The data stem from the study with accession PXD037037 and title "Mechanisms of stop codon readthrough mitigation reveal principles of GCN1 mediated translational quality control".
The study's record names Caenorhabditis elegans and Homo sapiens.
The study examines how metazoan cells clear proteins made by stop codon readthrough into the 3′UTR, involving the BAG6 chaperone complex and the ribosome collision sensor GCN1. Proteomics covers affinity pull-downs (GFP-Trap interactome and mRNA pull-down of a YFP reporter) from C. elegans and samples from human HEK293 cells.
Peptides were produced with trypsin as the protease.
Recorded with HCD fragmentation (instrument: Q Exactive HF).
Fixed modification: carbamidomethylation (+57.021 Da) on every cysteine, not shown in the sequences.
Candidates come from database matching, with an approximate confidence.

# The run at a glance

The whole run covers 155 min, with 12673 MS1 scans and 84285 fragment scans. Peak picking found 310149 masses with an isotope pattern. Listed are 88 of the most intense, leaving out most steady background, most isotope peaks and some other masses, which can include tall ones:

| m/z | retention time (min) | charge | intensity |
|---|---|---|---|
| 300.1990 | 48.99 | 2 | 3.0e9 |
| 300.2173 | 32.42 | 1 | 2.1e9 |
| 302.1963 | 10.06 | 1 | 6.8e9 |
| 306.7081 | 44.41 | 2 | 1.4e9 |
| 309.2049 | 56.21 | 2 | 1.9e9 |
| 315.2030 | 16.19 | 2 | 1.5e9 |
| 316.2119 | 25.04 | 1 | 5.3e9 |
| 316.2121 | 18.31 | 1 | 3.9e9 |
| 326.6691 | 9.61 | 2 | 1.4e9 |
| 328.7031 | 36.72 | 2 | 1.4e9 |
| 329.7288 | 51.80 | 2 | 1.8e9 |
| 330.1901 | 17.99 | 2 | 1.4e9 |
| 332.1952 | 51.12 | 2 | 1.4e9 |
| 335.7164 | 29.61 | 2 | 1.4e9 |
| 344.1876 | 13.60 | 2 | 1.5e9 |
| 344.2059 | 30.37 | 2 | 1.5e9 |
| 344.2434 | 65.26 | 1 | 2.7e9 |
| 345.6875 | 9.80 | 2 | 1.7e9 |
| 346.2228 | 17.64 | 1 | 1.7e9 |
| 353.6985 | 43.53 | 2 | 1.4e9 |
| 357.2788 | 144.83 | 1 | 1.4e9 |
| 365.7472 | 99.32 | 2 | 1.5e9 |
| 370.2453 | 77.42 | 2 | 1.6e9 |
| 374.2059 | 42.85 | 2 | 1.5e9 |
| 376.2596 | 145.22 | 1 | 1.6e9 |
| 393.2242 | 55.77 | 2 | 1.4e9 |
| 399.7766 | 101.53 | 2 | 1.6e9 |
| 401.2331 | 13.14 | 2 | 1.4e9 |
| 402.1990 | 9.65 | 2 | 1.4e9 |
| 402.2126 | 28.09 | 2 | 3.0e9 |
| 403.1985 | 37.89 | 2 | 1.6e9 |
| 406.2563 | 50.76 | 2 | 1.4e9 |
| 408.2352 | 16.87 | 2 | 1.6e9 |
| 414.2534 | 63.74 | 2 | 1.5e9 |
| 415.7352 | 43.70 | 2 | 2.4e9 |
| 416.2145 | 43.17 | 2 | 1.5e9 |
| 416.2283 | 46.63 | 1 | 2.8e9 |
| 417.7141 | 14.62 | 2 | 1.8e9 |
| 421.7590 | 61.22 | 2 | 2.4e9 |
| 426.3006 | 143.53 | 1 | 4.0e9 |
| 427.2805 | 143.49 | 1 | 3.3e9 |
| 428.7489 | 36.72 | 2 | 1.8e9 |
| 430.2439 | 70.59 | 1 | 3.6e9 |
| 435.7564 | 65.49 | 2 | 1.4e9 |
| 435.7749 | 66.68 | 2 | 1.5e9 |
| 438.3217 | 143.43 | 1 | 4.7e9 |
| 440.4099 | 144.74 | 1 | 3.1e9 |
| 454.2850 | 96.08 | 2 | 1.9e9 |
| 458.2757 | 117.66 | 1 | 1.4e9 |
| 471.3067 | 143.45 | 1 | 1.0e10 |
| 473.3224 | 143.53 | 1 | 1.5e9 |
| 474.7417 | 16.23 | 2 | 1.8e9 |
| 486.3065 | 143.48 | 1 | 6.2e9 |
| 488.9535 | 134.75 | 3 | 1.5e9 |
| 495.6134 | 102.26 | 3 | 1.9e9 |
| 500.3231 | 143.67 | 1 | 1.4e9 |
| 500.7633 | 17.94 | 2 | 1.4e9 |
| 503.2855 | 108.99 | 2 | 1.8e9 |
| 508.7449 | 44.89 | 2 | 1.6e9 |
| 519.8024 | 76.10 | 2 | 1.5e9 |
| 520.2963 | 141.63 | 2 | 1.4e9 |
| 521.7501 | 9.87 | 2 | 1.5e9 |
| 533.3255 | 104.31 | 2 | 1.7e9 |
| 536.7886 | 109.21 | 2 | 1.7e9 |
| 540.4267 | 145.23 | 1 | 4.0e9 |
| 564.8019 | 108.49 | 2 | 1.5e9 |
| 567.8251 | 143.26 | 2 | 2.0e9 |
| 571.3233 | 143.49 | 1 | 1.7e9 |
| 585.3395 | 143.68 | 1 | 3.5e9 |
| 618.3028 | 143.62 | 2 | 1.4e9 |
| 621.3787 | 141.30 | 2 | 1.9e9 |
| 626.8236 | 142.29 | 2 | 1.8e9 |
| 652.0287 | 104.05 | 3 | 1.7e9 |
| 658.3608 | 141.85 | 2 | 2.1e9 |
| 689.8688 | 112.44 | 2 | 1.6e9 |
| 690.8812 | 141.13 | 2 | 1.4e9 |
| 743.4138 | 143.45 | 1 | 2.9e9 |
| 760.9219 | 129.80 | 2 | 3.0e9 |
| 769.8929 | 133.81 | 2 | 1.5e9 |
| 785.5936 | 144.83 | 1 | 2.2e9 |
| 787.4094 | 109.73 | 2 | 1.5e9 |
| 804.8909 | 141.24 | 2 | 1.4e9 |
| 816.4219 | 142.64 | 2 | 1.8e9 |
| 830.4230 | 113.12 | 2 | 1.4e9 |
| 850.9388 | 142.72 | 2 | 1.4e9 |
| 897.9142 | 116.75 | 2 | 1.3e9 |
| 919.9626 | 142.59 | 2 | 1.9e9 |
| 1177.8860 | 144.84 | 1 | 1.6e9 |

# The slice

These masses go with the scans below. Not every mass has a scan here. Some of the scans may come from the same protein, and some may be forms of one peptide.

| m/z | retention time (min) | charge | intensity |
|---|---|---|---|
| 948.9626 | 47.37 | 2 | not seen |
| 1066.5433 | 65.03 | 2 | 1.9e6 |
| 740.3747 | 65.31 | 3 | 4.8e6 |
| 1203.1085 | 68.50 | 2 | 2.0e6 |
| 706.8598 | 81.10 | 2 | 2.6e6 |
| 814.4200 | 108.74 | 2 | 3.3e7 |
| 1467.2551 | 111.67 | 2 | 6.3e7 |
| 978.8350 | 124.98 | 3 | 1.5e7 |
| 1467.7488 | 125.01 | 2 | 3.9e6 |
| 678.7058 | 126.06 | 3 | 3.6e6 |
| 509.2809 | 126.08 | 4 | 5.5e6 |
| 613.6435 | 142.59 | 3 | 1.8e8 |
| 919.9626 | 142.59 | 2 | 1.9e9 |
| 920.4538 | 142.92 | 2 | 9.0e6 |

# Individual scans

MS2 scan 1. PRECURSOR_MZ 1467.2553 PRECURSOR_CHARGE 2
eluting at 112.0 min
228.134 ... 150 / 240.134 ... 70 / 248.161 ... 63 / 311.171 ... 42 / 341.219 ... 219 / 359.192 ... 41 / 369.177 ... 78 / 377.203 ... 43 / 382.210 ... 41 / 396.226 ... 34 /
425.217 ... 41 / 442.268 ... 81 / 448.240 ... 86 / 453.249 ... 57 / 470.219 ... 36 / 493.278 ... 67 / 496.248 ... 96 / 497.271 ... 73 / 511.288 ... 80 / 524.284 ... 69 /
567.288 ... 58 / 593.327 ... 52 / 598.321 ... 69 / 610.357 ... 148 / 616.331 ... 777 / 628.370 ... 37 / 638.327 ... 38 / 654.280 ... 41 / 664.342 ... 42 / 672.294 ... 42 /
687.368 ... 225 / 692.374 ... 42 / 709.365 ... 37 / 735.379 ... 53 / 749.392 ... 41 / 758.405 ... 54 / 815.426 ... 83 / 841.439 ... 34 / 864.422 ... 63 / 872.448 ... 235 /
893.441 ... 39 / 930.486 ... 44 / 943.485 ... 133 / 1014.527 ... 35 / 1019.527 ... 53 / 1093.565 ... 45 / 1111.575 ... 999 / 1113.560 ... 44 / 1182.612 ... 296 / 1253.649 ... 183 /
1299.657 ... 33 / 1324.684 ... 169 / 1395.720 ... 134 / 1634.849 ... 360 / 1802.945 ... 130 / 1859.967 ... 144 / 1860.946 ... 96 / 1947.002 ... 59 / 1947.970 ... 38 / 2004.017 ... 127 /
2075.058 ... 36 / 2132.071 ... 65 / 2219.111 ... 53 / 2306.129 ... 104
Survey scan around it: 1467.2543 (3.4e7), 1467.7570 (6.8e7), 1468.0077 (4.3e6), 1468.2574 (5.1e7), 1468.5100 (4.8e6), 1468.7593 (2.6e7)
Peak assignments: [(228.13, "b2"), (240.13, "int. APA"), (248.16, "y2"), (311.17, "int. APAA"), (341.22, "b3"), (359.19, "y3-18"), (369.18, "int. PAAE"), (377.20, "y3"), (382.21, "int. PAAAA"), (425.22, "int. PAAGGA"), (442.27, "b4"), (448.24, "y4"), (453.25, "int. PAAAAA"), (511.29, "b5-18"), (598.32, "y6-18"), (610.36, "b6-18"), (616.33, "y6"), (628.37, "b6"), (687.37, "y7"), (758.41, "y8"), (815.43, "y9"), (841.44, "b9-18"), (872.45, "y10"), (930.49, "b10"), (943.49, "y11"), (1014.53, "y12"), (1093.57, "y13-18"), (1111.58, "y13"), (1113.56, "b13-18"), (1182.61, "y14"), (1253.65, "y15"), (1299.66, "b15"), (1324.68, "y16"), (1395.72, "y17"), (1634.85, "y20"), (1802.95, "y22"), (1859.97, "y23"), (1947.00, "y24"), (2004.02, "y25"), (2075.06, "y26"), (2132.07, "y27"), (2219.11, "y28"), (2306.13, "y29")]
Leading candidate: NLITSVSSGAGSGPAPAAAAAAPAAGGAAPAAETK, probability 99%
Protein: Large ribosomal subunit protein P1 (rplp-1, P91913)

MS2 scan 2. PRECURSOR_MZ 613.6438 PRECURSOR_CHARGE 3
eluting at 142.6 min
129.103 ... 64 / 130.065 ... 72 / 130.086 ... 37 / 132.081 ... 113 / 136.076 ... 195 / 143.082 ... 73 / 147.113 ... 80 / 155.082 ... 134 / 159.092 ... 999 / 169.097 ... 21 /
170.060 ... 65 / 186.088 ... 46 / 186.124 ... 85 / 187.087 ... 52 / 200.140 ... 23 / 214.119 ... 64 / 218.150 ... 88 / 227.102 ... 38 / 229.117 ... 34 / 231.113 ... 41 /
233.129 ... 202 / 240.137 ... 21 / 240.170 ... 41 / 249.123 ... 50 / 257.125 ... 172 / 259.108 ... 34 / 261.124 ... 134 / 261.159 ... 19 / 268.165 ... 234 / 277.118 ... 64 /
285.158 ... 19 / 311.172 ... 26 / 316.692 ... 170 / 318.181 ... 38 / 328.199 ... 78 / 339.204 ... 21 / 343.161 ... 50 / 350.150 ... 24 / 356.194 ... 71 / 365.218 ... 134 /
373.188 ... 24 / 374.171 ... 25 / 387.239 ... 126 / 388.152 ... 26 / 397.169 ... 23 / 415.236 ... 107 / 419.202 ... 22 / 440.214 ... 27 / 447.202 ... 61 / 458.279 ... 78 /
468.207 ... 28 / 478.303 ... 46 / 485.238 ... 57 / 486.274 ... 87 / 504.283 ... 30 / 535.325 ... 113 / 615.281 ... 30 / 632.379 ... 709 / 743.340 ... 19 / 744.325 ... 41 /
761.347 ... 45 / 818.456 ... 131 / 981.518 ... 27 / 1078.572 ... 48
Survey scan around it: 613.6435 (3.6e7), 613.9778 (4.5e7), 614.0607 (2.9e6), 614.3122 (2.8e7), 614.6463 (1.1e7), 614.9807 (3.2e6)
Peak assignments: [(129.10, "y1-18"), (130.09, "y1-17"), (136.08, "imm Y"), (143.08, "b2"), (147.11, "y1"), (155.08, "int. PG"), (159.09, "imm W"), (186.09, "int. AN"), (186.12, "int. NV-28"), (200.14, "y2-18"), (214.12, "int. NV"), (218.15, "y2"), (227.10, "int. EP"), (229.12, "int. VE"), (233.13, "int. PY-28"), (249.12, "int. EF-28"), (257.13, "b3"), (259.11, "int. EF-18"), (261.12, "int. PY"), (261.16, "int. LF"), (268.17, "y5^2+"), (277.12, "int. EF"), (285.16, "int. ANV"), (316.69, "y6^2+"), (318.18, "int. GLF"), (328.20, "a4"), (343.16, "int. NVE"), (350.15, "int. YW"), (356.19, "b4"), (365.22, "y3"), (374.17, "int. FEP"), (415.24, "int. PGLF"), (447.20, "int. PYW"), (468.21, "b5-17"), (478.30, "y4"), (485.24, "b5"), (486.27, "int. PGLFA"), (535.33, "y5"), (615.28, "b6-17"), (632.38, "y6"), (743.34, "b7-18"), (744.33, "b7-17"), (761.35, "b7"), (818.46, "y7"), (981.52, "y8"), (1078.57, "y9")]
Leading candidate: AANVEFEPYWPGLFAK, probability 99%
Protein: Large ribosomal subunit protein P1 (rplp-1, P91913)

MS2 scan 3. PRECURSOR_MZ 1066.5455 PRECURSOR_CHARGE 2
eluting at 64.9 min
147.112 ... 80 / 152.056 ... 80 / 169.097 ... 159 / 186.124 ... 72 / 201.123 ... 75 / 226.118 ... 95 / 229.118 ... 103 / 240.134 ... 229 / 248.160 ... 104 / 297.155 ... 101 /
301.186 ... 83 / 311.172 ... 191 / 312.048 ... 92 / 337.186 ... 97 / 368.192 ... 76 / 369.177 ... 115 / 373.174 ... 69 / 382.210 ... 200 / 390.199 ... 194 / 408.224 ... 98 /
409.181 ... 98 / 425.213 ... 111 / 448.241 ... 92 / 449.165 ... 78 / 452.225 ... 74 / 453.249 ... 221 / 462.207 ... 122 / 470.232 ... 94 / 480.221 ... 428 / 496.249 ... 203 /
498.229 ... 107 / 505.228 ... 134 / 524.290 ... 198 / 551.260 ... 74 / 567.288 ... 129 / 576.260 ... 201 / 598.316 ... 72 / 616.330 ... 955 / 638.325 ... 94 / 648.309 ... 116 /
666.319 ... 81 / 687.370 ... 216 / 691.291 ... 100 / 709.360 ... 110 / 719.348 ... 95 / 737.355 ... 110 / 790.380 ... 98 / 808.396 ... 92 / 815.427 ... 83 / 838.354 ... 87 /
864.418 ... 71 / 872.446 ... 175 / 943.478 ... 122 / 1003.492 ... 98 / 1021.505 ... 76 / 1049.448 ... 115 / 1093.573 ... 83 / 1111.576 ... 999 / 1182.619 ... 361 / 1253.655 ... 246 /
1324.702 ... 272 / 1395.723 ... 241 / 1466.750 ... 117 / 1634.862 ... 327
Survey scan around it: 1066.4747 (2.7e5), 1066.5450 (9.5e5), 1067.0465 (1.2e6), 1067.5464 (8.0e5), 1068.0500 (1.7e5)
Against scan 1, the neutral mass is about 801.42 Da lighter. Shared peaks include scan 1's y10, y11, y13, y14, y15, y16, y17 and y20. Shifted by that mass: that scan's b15 to 498.23 (b7 here).
Peak assignments: [(147.11, "y1"), (169.10, "int. PA"), (226.12, "int. GPA"), (240.13, "int. APA"), (248.16, "y2"), (297.16, "int. PAAG"), (311.17, "int. APAA"), (337.19, "int. PAPA"), (369.18, "int. PAAE"), (373.17, "int. AAET"), (382.21, "int. PAAAA"), (408.22, "int. PAPAA"), (409.18, "b6-18"), (425.21, "int. PAAGGA"), (448.24, "y4"), (453.25, "int. PAAAAA"), (470.23, "a7"), (480.22, "b7-18"), (498.23, "b7"), (598.32, "y6-18"), (616.33, "y6"), (638.33, "a9"), (648.31, "b9-18"), (666.32, "b9"), (687.37, "y7"), (709.36, "a10"), (719.35, "b10-18"), (737.36, "b10"), (790.38, "b11-18"), (808.40, "b11"), (815.43, "y9"), (872.45, "y10"), (943.48, "y11"), (1003.49, "b14-18"), (1021.51, "b14"), (1093.57, "y13-18"), (1111.58, "y13"), (1182.62, "y14"), (1253.66, "y15"), (1324.70, "y16"), (1395.72, "y17"), (1466.75, "y18"), (1634.86, "y20")]
Leading candidate: GAGSGPAPAAAAAAPAAGGAAPAAETK, probability 99%
Protein: Large ribosomal subunit protein P1 (rplp-1, P91913)

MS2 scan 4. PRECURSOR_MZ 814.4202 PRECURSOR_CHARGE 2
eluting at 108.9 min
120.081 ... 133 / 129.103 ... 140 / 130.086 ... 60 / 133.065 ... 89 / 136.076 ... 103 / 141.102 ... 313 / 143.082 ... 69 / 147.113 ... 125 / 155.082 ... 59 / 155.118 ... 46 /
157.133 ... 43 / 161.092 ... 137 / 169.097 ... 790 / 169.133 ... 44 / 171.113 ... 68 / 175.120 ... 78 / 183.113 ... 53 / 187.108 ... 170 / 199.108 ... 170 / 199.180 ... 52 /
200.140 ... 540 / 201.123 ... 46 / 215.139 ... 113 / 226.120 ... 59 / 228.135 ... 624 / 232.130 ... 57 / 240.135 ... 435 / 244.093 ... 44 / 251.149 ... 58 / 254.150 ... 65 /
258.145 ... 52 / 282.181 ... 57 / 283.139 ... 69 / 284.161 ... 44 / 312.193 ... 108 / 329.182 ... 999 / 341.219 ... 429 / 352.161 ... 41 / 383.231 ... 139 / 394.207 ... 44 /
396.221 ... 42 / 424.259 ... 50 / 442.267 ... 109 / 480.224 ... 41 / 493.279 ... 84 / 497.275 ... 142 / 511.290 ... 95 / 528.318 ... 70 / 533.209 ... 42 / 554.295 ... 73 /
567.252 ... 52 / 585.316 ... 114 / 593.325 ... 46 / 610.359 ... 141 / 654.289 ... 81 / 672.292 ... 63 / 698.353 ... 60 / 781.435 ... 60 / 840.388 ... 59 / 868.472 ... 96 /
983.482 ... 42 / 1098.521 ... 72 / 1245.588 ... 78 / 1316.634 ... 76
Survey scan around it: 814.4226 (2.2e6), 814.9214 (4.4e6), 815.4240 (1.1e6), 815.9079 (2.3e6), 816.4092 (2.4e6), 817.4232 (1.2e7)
Relative to scan 1, the neutral mass is about 1305.67 Da lighter. Shared peaks include that scan's b2, b3 and b4. Shifted by that mass: scan 1's y20 to 329.18 (y4 here), y22 to 497.28 (y6 here), y23 to 554.30 (y7 here), y25 to 698.35 (y9 here).
Peak assignments: [(141.10, "int. PA-28"), (143.08, "y2-18"), (155.08, "int. GP"), (161.09, "y2"), (169.10, "int. PA"), (187.11, "int. SV"), (200.14, "a2"), (215.14, "int. IT"), (226.12, "int. GPA"), (228.14, "b2"), (232.13, "y3"), (240.14, "int. APA"), (329.18, "y4"), (341.22, "b3"), (424.26, "b4-18"), (442.27, "b4"), (497.28, "y6"), (511.29, "b5-18"), (554.30, "y7"), (610.36, "b6-18"), (698.35, "y9")]
Leading candidate: NLITSVSSGAGSGPAPAAA, probability 99%
Protein: Large ribosomal subunit protein P1 (rplp-1, P91913)

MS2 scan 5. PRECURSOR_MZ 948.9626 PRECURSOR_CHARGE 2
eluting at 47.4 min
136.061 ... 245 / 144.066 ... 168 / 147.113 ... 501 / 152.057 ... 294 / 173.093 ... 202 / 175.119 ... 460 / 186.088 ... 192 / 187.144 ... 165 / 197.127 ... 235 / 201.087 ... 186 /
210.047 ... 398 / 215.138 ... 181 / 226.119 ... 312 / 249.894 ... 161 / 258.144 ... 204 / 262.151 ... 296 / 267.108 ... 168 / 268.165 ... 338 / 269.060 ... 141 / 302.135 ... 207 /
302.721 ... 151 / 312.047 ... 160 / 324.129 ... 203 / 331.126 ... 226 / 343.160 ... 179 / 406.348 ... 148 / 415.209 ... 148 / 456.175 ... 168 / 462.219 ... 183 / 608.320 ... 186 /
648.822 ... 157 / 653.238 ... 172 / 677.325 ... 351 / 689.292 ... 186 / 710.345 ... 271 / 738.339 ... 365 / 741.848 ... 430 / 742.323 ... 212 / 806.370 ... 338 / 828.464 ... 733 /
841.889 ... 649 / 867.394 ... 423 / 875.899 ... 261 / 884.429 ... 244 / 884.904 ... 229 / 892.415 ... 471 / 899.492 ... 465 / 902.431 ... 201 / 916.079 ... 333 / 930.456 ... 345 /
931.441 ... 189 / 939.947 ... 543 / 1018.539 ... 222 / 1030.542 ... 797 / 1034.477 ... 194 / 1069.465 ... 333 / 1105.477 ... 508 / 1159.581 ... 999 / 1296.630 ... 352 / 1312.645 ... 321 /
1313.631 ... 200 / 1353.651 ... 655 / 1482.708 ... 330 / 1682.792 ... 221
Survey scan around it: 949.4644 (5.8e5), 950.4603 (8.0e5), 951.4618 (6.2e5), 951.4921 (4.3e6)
Peak assignments: [(147.11, "y1"), (173.09, "int. TA"), (187.14, "a2"), (197.13, "b2-18"), (201.09, "int. AE"), (215.14, "b2"), (258.14, "y2-18"), (267.11, "int. HE"), (268.17, "b3-18"), (302.14, "int. TAE"), (324.13, "int. EGH"), (462.22, "y4"), (648.82, "y11^2+"), (677.33, "y12^2+"), (710.35, "a7"), (738.34, "b7"), (741.85, "y13^2+"), (806.37, "y14^2+"), (828.46, "y7"), (841.89, "y15^2+"), (867.39, "b8"), (875.90, "b16^2+"), (892.42, "y16^2+"), (899.49, "y8"), (939.95, "precursor-18^2+"), (1030.54, "y9"), (1069.47, "b10"), (1159.58, "y10"), (1296.63, "y11"), (1353.65, "y12"), (1482.71, "y13"), (1682.79, "y15")]
Leading candidate: LTAEEGHEMAPLREGEK, probability 99%
Protein: Uncharacterized transporter slc-17.2 (C38C10.2, Q03567)

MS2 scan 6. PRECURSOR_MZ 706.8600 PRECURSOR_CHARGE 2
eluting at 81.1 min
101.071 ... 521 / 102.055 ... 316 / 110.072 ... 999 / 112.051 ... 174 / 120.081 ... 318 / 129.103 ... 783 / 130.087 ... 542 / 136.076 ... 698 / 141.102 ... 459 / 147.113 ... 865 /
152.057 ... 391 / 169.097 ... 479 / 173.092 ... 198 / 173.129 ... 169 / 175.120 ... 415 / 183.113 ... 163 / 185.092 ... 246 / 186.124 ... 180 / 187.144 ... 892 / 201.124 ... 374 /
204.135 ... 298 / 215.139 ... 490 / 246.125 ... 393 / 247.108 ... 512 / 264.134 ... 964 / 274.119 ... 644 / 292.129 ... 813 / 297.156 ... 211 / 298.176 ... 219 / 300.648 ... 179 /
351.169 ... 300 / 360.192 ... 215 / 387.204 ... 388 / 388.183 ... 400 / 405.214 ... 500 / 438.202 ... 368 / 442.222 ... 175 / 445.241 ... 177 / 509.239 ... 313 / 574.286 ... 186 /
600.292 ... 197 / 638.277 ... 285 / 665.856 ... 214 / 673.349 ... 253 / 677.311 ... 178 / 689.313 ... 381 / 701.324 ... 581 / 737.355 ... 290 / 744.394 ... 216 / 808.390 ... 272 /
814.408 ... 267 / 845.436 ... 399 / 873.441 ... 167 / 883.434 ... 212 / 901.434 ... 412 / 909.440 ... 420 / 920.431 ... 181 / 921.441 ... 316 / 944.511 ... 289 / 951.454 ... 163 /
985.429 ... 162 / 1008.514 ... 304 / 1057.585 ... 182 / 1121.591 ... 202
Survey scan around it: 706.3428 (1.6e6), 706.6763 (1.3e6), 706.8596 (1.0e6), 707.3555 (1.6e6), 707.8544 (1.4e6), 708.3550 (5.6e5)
Peak assignments: [(101.07, "a1"), (102.06, "imm E"), (129.10, "y1-18"), (130.09, "y1-17"), (136.08, "imm Y"), (147.11, "y1"), (186.12, "y2-18"), (204.14, "y2"), (264.13, "a2"), (274.12, "b2-18"), (292.13, "b2"), (351.17, "y3"), (387.20, "b3-18"), (388.18, "b3-17"), (405.21, "b3"), (438.20, "y4"), (445.24, "y5-64"), (509.24, "y5"), (574.29, "y6-64"), (638.28, "y6"), (673.35, "y7-64"), (737.36, "y7"), (744.39, "y8-64"), (808.39, "y8"), (845.44, "y9-64"), (909.44, "y9"), (944.51, "y10-64"), (1008.51, "y10"), (1057.59, "y11-64"), (1121.59, "y11")]
Leading candidate: QYIVTAVEASM[Oxidation]GK, probability 99%
Protein: Uncharacterized transporter slc-17.2 (C38C10.2, Q03567)

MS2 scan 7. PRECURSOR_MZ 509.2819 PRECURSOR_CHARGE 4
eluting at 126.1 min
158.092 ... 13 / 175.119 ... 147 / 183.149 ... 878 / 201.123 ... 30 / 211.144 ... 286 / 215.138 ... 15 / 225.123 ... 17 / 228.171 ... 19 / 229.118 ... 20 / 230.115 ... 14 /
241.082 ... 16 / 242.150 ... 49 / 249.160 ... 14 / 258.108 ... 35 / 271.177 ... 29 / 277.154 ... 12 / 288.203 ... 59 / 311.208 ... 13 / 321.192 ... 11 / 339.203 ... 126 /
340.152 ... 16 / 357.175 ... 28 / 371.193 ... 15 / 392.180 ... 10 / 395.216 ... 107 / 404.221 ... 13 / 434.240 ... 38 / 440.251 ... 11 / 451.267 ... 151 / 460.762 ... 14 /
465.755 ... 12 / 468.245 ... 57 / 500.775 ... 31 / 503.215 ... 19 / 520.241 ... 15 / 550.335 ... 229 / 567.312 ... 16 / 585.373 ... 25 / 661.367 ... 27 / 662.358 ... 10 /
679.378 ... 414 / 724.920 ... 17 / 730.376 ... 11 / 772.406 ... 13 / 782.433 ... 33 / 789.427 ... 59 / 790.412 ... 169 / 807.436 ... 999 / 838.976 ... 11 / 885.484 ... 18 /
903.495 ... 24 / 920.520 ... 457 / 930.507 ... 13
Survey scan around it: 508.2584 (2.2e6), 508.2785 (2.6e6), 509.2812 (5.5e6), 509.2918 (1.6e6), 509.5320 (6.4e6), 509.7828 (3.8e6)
Peak assignments: [(158.09, "y1-17"), (175.12, "y1"), (201.12, "a2"), (229.12, "b2"), (340.15, "b3-18"), (585.37, "y5"), (724.92, "y12^2+"), (782.43, "y13^2+"), (838.98, "y14^2+"), (903.50, "y15^2+")]
Leading candidate: VEEIDTQIRDHLSLLPR, probability 90%
Protein: Galactosylgalactosylxylosylprotein 3-beta-glucuronosyltransferase sqv-8 (sqv-8, Q09363)

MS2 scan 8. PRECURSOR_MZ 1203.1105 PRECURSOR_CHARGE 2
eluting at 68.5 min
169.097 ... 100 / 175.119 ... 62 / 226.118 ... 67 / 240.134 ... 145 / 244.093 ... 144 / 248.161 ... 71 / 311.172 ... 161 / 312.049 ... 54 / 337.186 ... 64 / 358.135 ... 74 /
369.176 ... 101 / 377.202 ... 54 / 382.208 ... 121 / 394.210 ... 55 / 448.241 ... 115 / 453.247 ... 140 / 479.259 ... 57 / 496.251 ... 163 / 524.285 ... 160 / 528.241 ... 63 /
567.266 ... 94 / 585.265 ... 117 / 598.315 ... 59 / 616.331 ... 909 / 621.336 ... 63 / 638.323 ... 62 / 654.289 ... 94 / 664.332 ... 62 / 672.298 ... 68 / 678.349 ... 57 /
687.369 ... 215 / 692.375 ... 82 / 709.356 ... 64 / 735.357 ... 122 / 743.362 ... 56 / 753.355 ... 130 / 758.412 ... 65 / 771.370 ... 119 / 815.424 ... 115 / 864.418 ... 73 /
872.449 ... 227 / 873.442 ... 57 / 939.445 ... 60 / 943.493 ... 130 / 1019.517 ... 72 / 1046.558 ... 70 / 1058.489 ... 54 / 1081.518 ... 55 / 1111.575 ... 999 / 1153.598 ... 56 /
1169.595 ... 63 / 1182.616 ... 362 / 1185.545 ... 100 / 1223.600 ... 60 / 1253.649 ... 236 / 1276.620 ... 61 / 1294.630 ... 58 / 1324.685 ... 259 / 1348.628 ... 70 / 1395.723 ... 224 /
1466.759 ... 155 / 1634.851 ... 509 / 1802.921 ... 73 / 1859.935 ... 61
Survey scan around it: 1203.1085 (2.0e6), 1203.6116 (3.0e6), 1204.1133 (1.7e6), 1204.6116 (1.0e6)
Compared with scan 3, this peptide measures about 273.13 Da heavier. Shared peaks include scan 3's y11, y13, y14, y15, y16, y17, y18 and y20. Moved by the same mass: that scan's b7 to 771.37 (b10 here), b9 to 939.45 (b12 here), b11 to 1081.52 (b14 here), b14 to 1294.63 (b17 here).
Peak assignments: [(169.10, "b2-18"), (226.12, "int. GPA"), (240.13, "int. APA"), (248.16, "y2"), (311.17, "int. APAA"), (337.19, "int. PAPA"), (369.18, "int. PAAE"), (377.20, "y3"), (382.21, "int. PAAAA"), (448.24, "y4"), (453.25, "int. PAAAAA"), (479.26, "int. PAPAAA"), (528.24, "b7-18"), (585.27, "b8-18"), (598.32, "y6-18"), (616.33, "y6"), (687.37, "y7"), (753.36, "b10-18"), (758.41, "y8"), (771.37, "b10"), (815.42, "y9"), (872.45, "y10"), (939.45, "b12"), (943.49, "y11"), (1081.52, "b14"), (1111.58, "y13"), (1182.62, "y14"), (1223.60, "b16"), (1253.65, "y15"), (1276.62, "b17-18"), (1294.63, "b17"), (1324.69, "y16"), (1395.72, "y17"), (1466.76, "y18"), (1634.85, "y20"), (1802.92, "y22"), (1859.94, "y23")]
Leading candidate: VSSGAGSGPAPAAAAAAPAAGGAAPAAETK, probability 99%
Protein: Large ribosomal subunit protein P1 (rplp-1, P91913)

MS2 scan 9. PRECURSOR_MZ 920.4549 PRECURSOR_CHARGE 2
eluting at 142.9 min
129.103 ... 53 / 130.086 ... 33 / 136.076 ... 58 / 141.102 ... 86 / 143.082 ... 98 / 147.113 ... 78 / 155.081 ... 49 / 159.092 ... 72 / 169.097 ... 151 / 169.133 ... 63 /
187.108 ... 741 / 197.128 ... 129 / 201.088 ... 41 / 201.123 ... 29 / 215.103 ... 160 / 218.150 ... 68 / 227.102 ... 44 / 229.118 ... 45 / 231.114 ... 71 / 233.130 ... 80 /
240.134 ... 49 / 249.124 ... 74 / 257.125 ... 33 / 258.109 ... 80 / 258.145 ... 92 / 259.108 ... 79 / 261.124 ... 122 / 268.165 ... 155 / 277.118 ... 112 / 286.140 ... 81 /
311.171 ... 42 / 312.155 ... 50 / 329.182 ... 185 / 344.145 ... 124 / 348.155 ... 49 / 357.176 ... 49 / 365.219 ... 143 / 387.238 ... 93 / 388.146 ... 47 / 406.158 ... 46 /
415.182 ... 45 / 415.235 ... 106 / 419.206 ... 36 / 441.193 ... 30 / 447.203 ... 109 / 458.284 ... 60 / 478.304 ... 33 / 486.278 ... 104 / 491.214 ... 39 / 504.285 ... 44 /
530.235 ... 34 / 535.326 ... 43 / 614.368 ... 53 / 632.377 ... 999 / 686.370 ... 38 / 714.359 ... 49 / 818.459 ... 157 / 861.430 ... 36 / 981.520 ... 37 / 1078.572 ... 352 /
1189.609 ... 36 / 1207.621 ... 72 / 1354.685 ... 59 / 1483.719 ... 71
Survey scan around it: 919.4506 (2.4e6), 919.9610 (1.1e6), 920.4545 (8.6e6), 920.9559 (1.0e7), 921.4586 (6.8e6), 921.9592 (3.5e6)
Compared with scan 2, this peptide measures about 0.99 Da heavier. Shared peaks include scan 2's y2, y3, y4, y5, y6, y7, y8 and y9. Shifted by that mass: scan 2's b3 to 258.11, b4 to 357.18.
Peak assignments: [(129.10, "y1-18"), (130.09, "y1-17"), (136.08, "imm Y"), (143.08, "b2"), (147.11, "y1"), (159.09, "imm W"), (201.12, "y2-17"), (218.15, "y2"), (258.11, "b3"), (268.17, "int. PGL"), (286.14, "int. AN[Deamidated]V"), (329.18, "a4"), (344.15, "int. N[Deamidated]VE"), (357.18, "b4"), (365.22, "y3"), (406.16, "int. EFE"), (415.18, "int. AN[Deamidated]VE"), (415.24, "int. PGLF"), (447.20, "int. PYW"), (478.30, "y4"), (491.21, "int. N[Deamidated]VEF"), (535.33, "y5"), (632.38, "y6"), (714.36, "int. PYWPGL"), (818.46, "y7"), (981.52, "y8"), (1078.57, "y9"), (1189.61, "y10-18"), (1207.62, "y10"), (1354.69, "y11"), (1483.72, "y12")]
Leading candidate: AAN[Deamidated]VEFEPYWPGLFAK, probability 98%
Protein: Large ribosomal subunit protein P1 (rplp-1, P91913)

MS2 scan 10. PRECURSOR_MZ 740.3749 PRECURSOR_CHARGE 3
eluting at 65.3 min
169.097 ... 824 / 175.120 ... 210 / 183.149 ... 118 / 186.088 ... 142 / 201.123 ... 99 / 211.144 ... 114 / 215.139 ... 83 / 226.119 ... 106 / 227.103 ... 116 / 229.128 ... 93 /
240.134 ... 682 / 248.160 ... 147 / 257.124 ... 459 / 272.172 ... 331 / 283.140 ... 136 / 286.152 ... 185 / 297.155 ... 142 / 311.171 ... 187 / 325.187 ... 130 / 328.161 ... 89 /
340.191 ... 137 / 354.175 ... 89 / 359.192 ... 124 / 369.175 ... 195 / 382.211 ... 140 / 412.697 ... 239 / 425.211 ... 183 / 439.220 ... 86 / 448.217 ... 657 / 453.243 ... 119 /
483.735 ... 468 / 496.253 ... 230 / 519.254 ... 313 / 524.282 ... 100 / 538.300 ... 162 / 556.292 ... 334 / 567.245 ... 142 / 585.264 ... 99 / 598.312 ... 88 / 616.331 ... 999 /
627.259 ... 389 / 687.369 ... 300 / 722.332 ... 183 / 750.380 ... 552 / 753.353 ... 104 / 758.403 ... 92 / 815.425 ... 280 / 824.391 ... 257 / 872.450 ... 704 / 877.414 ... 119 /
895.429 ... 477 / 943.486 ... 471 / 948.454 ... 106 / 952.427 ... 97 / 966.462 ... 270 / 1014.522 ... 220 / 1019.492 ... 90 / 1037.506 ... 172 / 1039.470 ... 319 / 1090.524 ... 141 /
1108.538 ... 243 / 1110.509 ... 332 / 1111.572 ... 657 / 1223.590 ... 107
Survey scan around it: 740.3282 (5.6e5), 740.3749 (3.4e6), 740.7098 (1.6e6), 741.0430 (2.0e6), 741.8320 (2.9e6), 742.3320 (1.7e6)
Against scan 3, this peptide measures about 87.03 Da heavier. Recurring here: that scan's y2, y6, y7, y9, y10, y11 and y13. Shifted by that mass: scan 3's b7 to 585.26 (b8 here), b9 to 753.35 (b10 here), b10 to 824.39 (b11 here), b11 to 895.43 (b12 here), b14 to 1108.54 (b15 here).
Peak assignments: [(169.10, "int. PA"), (186.09, "int. GAG"), (226.12, "int. GPA"), (240.13, "int. APA"), (248.16, "y2"), (257.12, "int. AAGG"), (297.16, "int. PAAG"), (311.17, "int. APAA"), (354.18, "int. PAAGG"), (359.19, "y3-18"), (369.18, "int. PAAE"), (382.21, "int. PAAAA"), (425.21, "int. PAAGGA"), (453.24, "int. PAAAAA"), (556.29, "y13^2+"), (585.26, "b8"), (616.33, "y6"), (687.37, "y7"), (753.35, "b10"), (758.40, "y8"), (815.43, "y9"), (824.39, "b11"), (872.45, "y10"), (877.41, "b12-18"), (895.43, "b12"), (943.49, "y11"), (948.45, "b13-18"), (966.46, "b13"), (1014.52, "y12"), (1019.49, "b14-18"), (1037.51, "b14"), (1090.52, "b15-18"), (1108.54, "b15"), (1111.57, "y13")]
Leading candidate: SGAGSGPAPAAAAAAPAAGGAAPAAETK, probability 99%
Protein: Large ribosomal subunit protein P1 (rplp-1, P91913)

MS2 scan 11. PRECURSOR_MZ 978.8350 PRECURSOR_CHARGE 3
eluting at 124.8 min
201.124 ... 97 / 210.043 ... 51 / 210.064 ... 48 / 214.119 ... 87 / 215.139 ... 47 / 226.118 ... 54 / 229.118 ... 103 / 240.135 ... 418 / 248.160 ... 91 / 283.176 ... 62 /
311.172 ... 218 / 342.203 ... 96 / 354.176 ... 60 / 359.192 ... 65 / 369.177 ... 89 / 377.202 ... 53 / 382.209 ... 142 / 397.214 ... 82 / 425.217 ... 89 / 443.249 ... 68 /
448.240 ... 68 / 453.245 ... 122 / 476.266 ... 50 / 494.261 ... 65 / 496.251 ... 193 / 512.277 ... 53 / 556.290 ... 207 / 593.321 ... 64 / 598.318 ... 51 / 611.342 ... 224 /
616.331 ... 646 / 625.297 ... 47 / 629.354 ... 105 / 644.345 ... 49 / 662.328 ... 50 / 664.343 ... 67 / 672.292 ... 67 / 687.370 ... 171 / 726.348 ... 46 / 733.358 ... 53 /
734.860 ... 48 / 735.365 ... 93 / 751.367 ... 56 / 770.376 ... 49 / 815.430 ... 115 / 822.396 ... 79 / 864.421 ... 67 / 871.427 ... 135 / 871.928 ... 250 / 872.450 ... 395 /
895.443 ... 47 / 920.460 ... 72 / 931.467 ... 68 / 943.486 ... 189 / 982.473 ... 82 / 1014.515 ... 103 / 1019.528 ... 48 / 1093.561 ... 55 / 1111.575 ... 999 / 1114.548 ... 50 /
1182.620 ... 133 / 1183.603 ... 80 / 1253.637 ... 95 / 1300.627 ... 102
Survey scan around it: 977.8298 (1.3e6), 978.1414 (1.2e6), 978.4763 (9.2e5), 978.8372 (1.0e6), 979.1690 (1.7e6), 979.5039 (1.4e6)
Against scan 1, the neutral mass is about 0.99 Da heavier. The peaks in common include scan 1's y7, y9, y10, y11, y12, y13, y14 and y15. Shifted by that mass: that scan's b2 to 229.12, b3 to 342.20, b4 to 443.25, b6 to 629.35, b10 to 931.47.
Peak assignments: [(201.12, "a2"), (214.12, "int. AAA"), (215.14, "int. IT"), (226.12, "int. GPA"), (229.12, "b2"), (240.14, "int. APA"), (248.16, "y2"), (311.17, "int. APAA"), (342.20, "b3"), (354.18, "int. PAAGG"), (359.19, "y3-18"), (369.18, "int. PAAE"), (377.20, "y3"), (382.21, "int. PAAAA"), (425.22, "int. PAAGGA"), (443.25, "b4"), (448.24, "y4"), (453.25, "int. PAAAAA"), (512.28, "b5-18"), (556.29, "y13^2+"), (598.32, "y6-18"), (611.34, "b6-18"), (616.33, "y6"), (629.35, "b6"), (687.37, "y7"), (815.43, "y9"), (872.45, "y10"), (931.47, "b10"), (943.49, "y11"), (1014.52, "y12"), (1093.56, "y13-18"), (1111.58, "y13"), (1114.55, "b13-18"), (1182.62, "y14"), (1253.64, "y15"), (1300.63, "b15")]
Leading candidate: N[Deamidated]LITSVSSGAGSGPAPAAAAAAPAAGGAAPAAETK, probability 98%
Protein: Large ribosomal subunit protein P1 (rplp-1, P91913)

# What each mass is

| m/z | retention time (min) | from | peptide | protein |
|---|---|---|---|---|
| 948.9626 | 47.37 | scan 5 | LTAEEGHEMAPLREGEK | C38C10.2 |
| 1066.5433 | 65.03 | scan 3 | GAGSGPAPAAAAAAPAAGGAAPAAETK | rplp-1 |
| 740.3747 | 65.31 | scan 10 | SGAGSGPAPAAAAAAPAAGGAAPAAETK | rplp-1 |
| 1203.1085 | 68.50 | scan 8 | VSSGAGSGPAPAAAAAAPAAGGAAPAAETK | rplp-1 |
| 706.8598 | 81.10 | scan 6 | QYIVTAVEASM[Oxidation]GK | C38C10.2 |
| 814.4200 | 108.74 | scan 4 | NLITSVSSGAGSGPAPAAA | rplp-1 |
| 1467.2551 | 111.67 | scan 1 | NLITSVSSGAGSGPAPAAAAAAPAAGGAAPAAETK | rplp-1 |
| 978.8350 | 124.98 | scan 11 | N[Deamidated]LITSVSSGAGSGPAPAAAAAAPAAGGAAPAAETK | rplp-1 |
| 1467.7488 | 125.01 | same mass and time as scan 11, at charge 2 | N[Deamidated]LITSVSSGAGSGPAPAAAAAAPAAGGAAPAAETK | rplp-1 |
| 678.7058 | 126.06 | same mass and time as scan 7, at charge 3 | VEEIDTQIRDHLSLLPR | sqv-8 |
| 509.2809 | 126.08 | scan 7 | VEEIDTQIRDHLSLLPR | sqv-8 |
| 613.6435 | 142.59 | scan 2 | AANVEFEPYWPGLFAK | rplp-1 |
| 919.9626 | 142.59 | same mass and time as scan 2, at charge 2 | AANVEFEPYWPGLFAK | rplp-1 |
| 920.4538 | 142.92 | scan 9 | AAN[Deamidated]VEFEPYWPGLFAK | rplp-1 |

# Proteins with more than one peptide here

- Scans 1, 2, 3, 4, 8, 9, 10 and 11: 6 peptides of Large ribosomal subunit protein P1 (rplp-1, P91913). These scans cover residues 34-49 and 58-92 of its 111 residues.
- Scans 5 and 6: 2 peptides of Uncharacterized transporter slc-17.2 (C38C10.2, Q03567). These scans cover residues 242-254 and 471-487 of its 493 residues.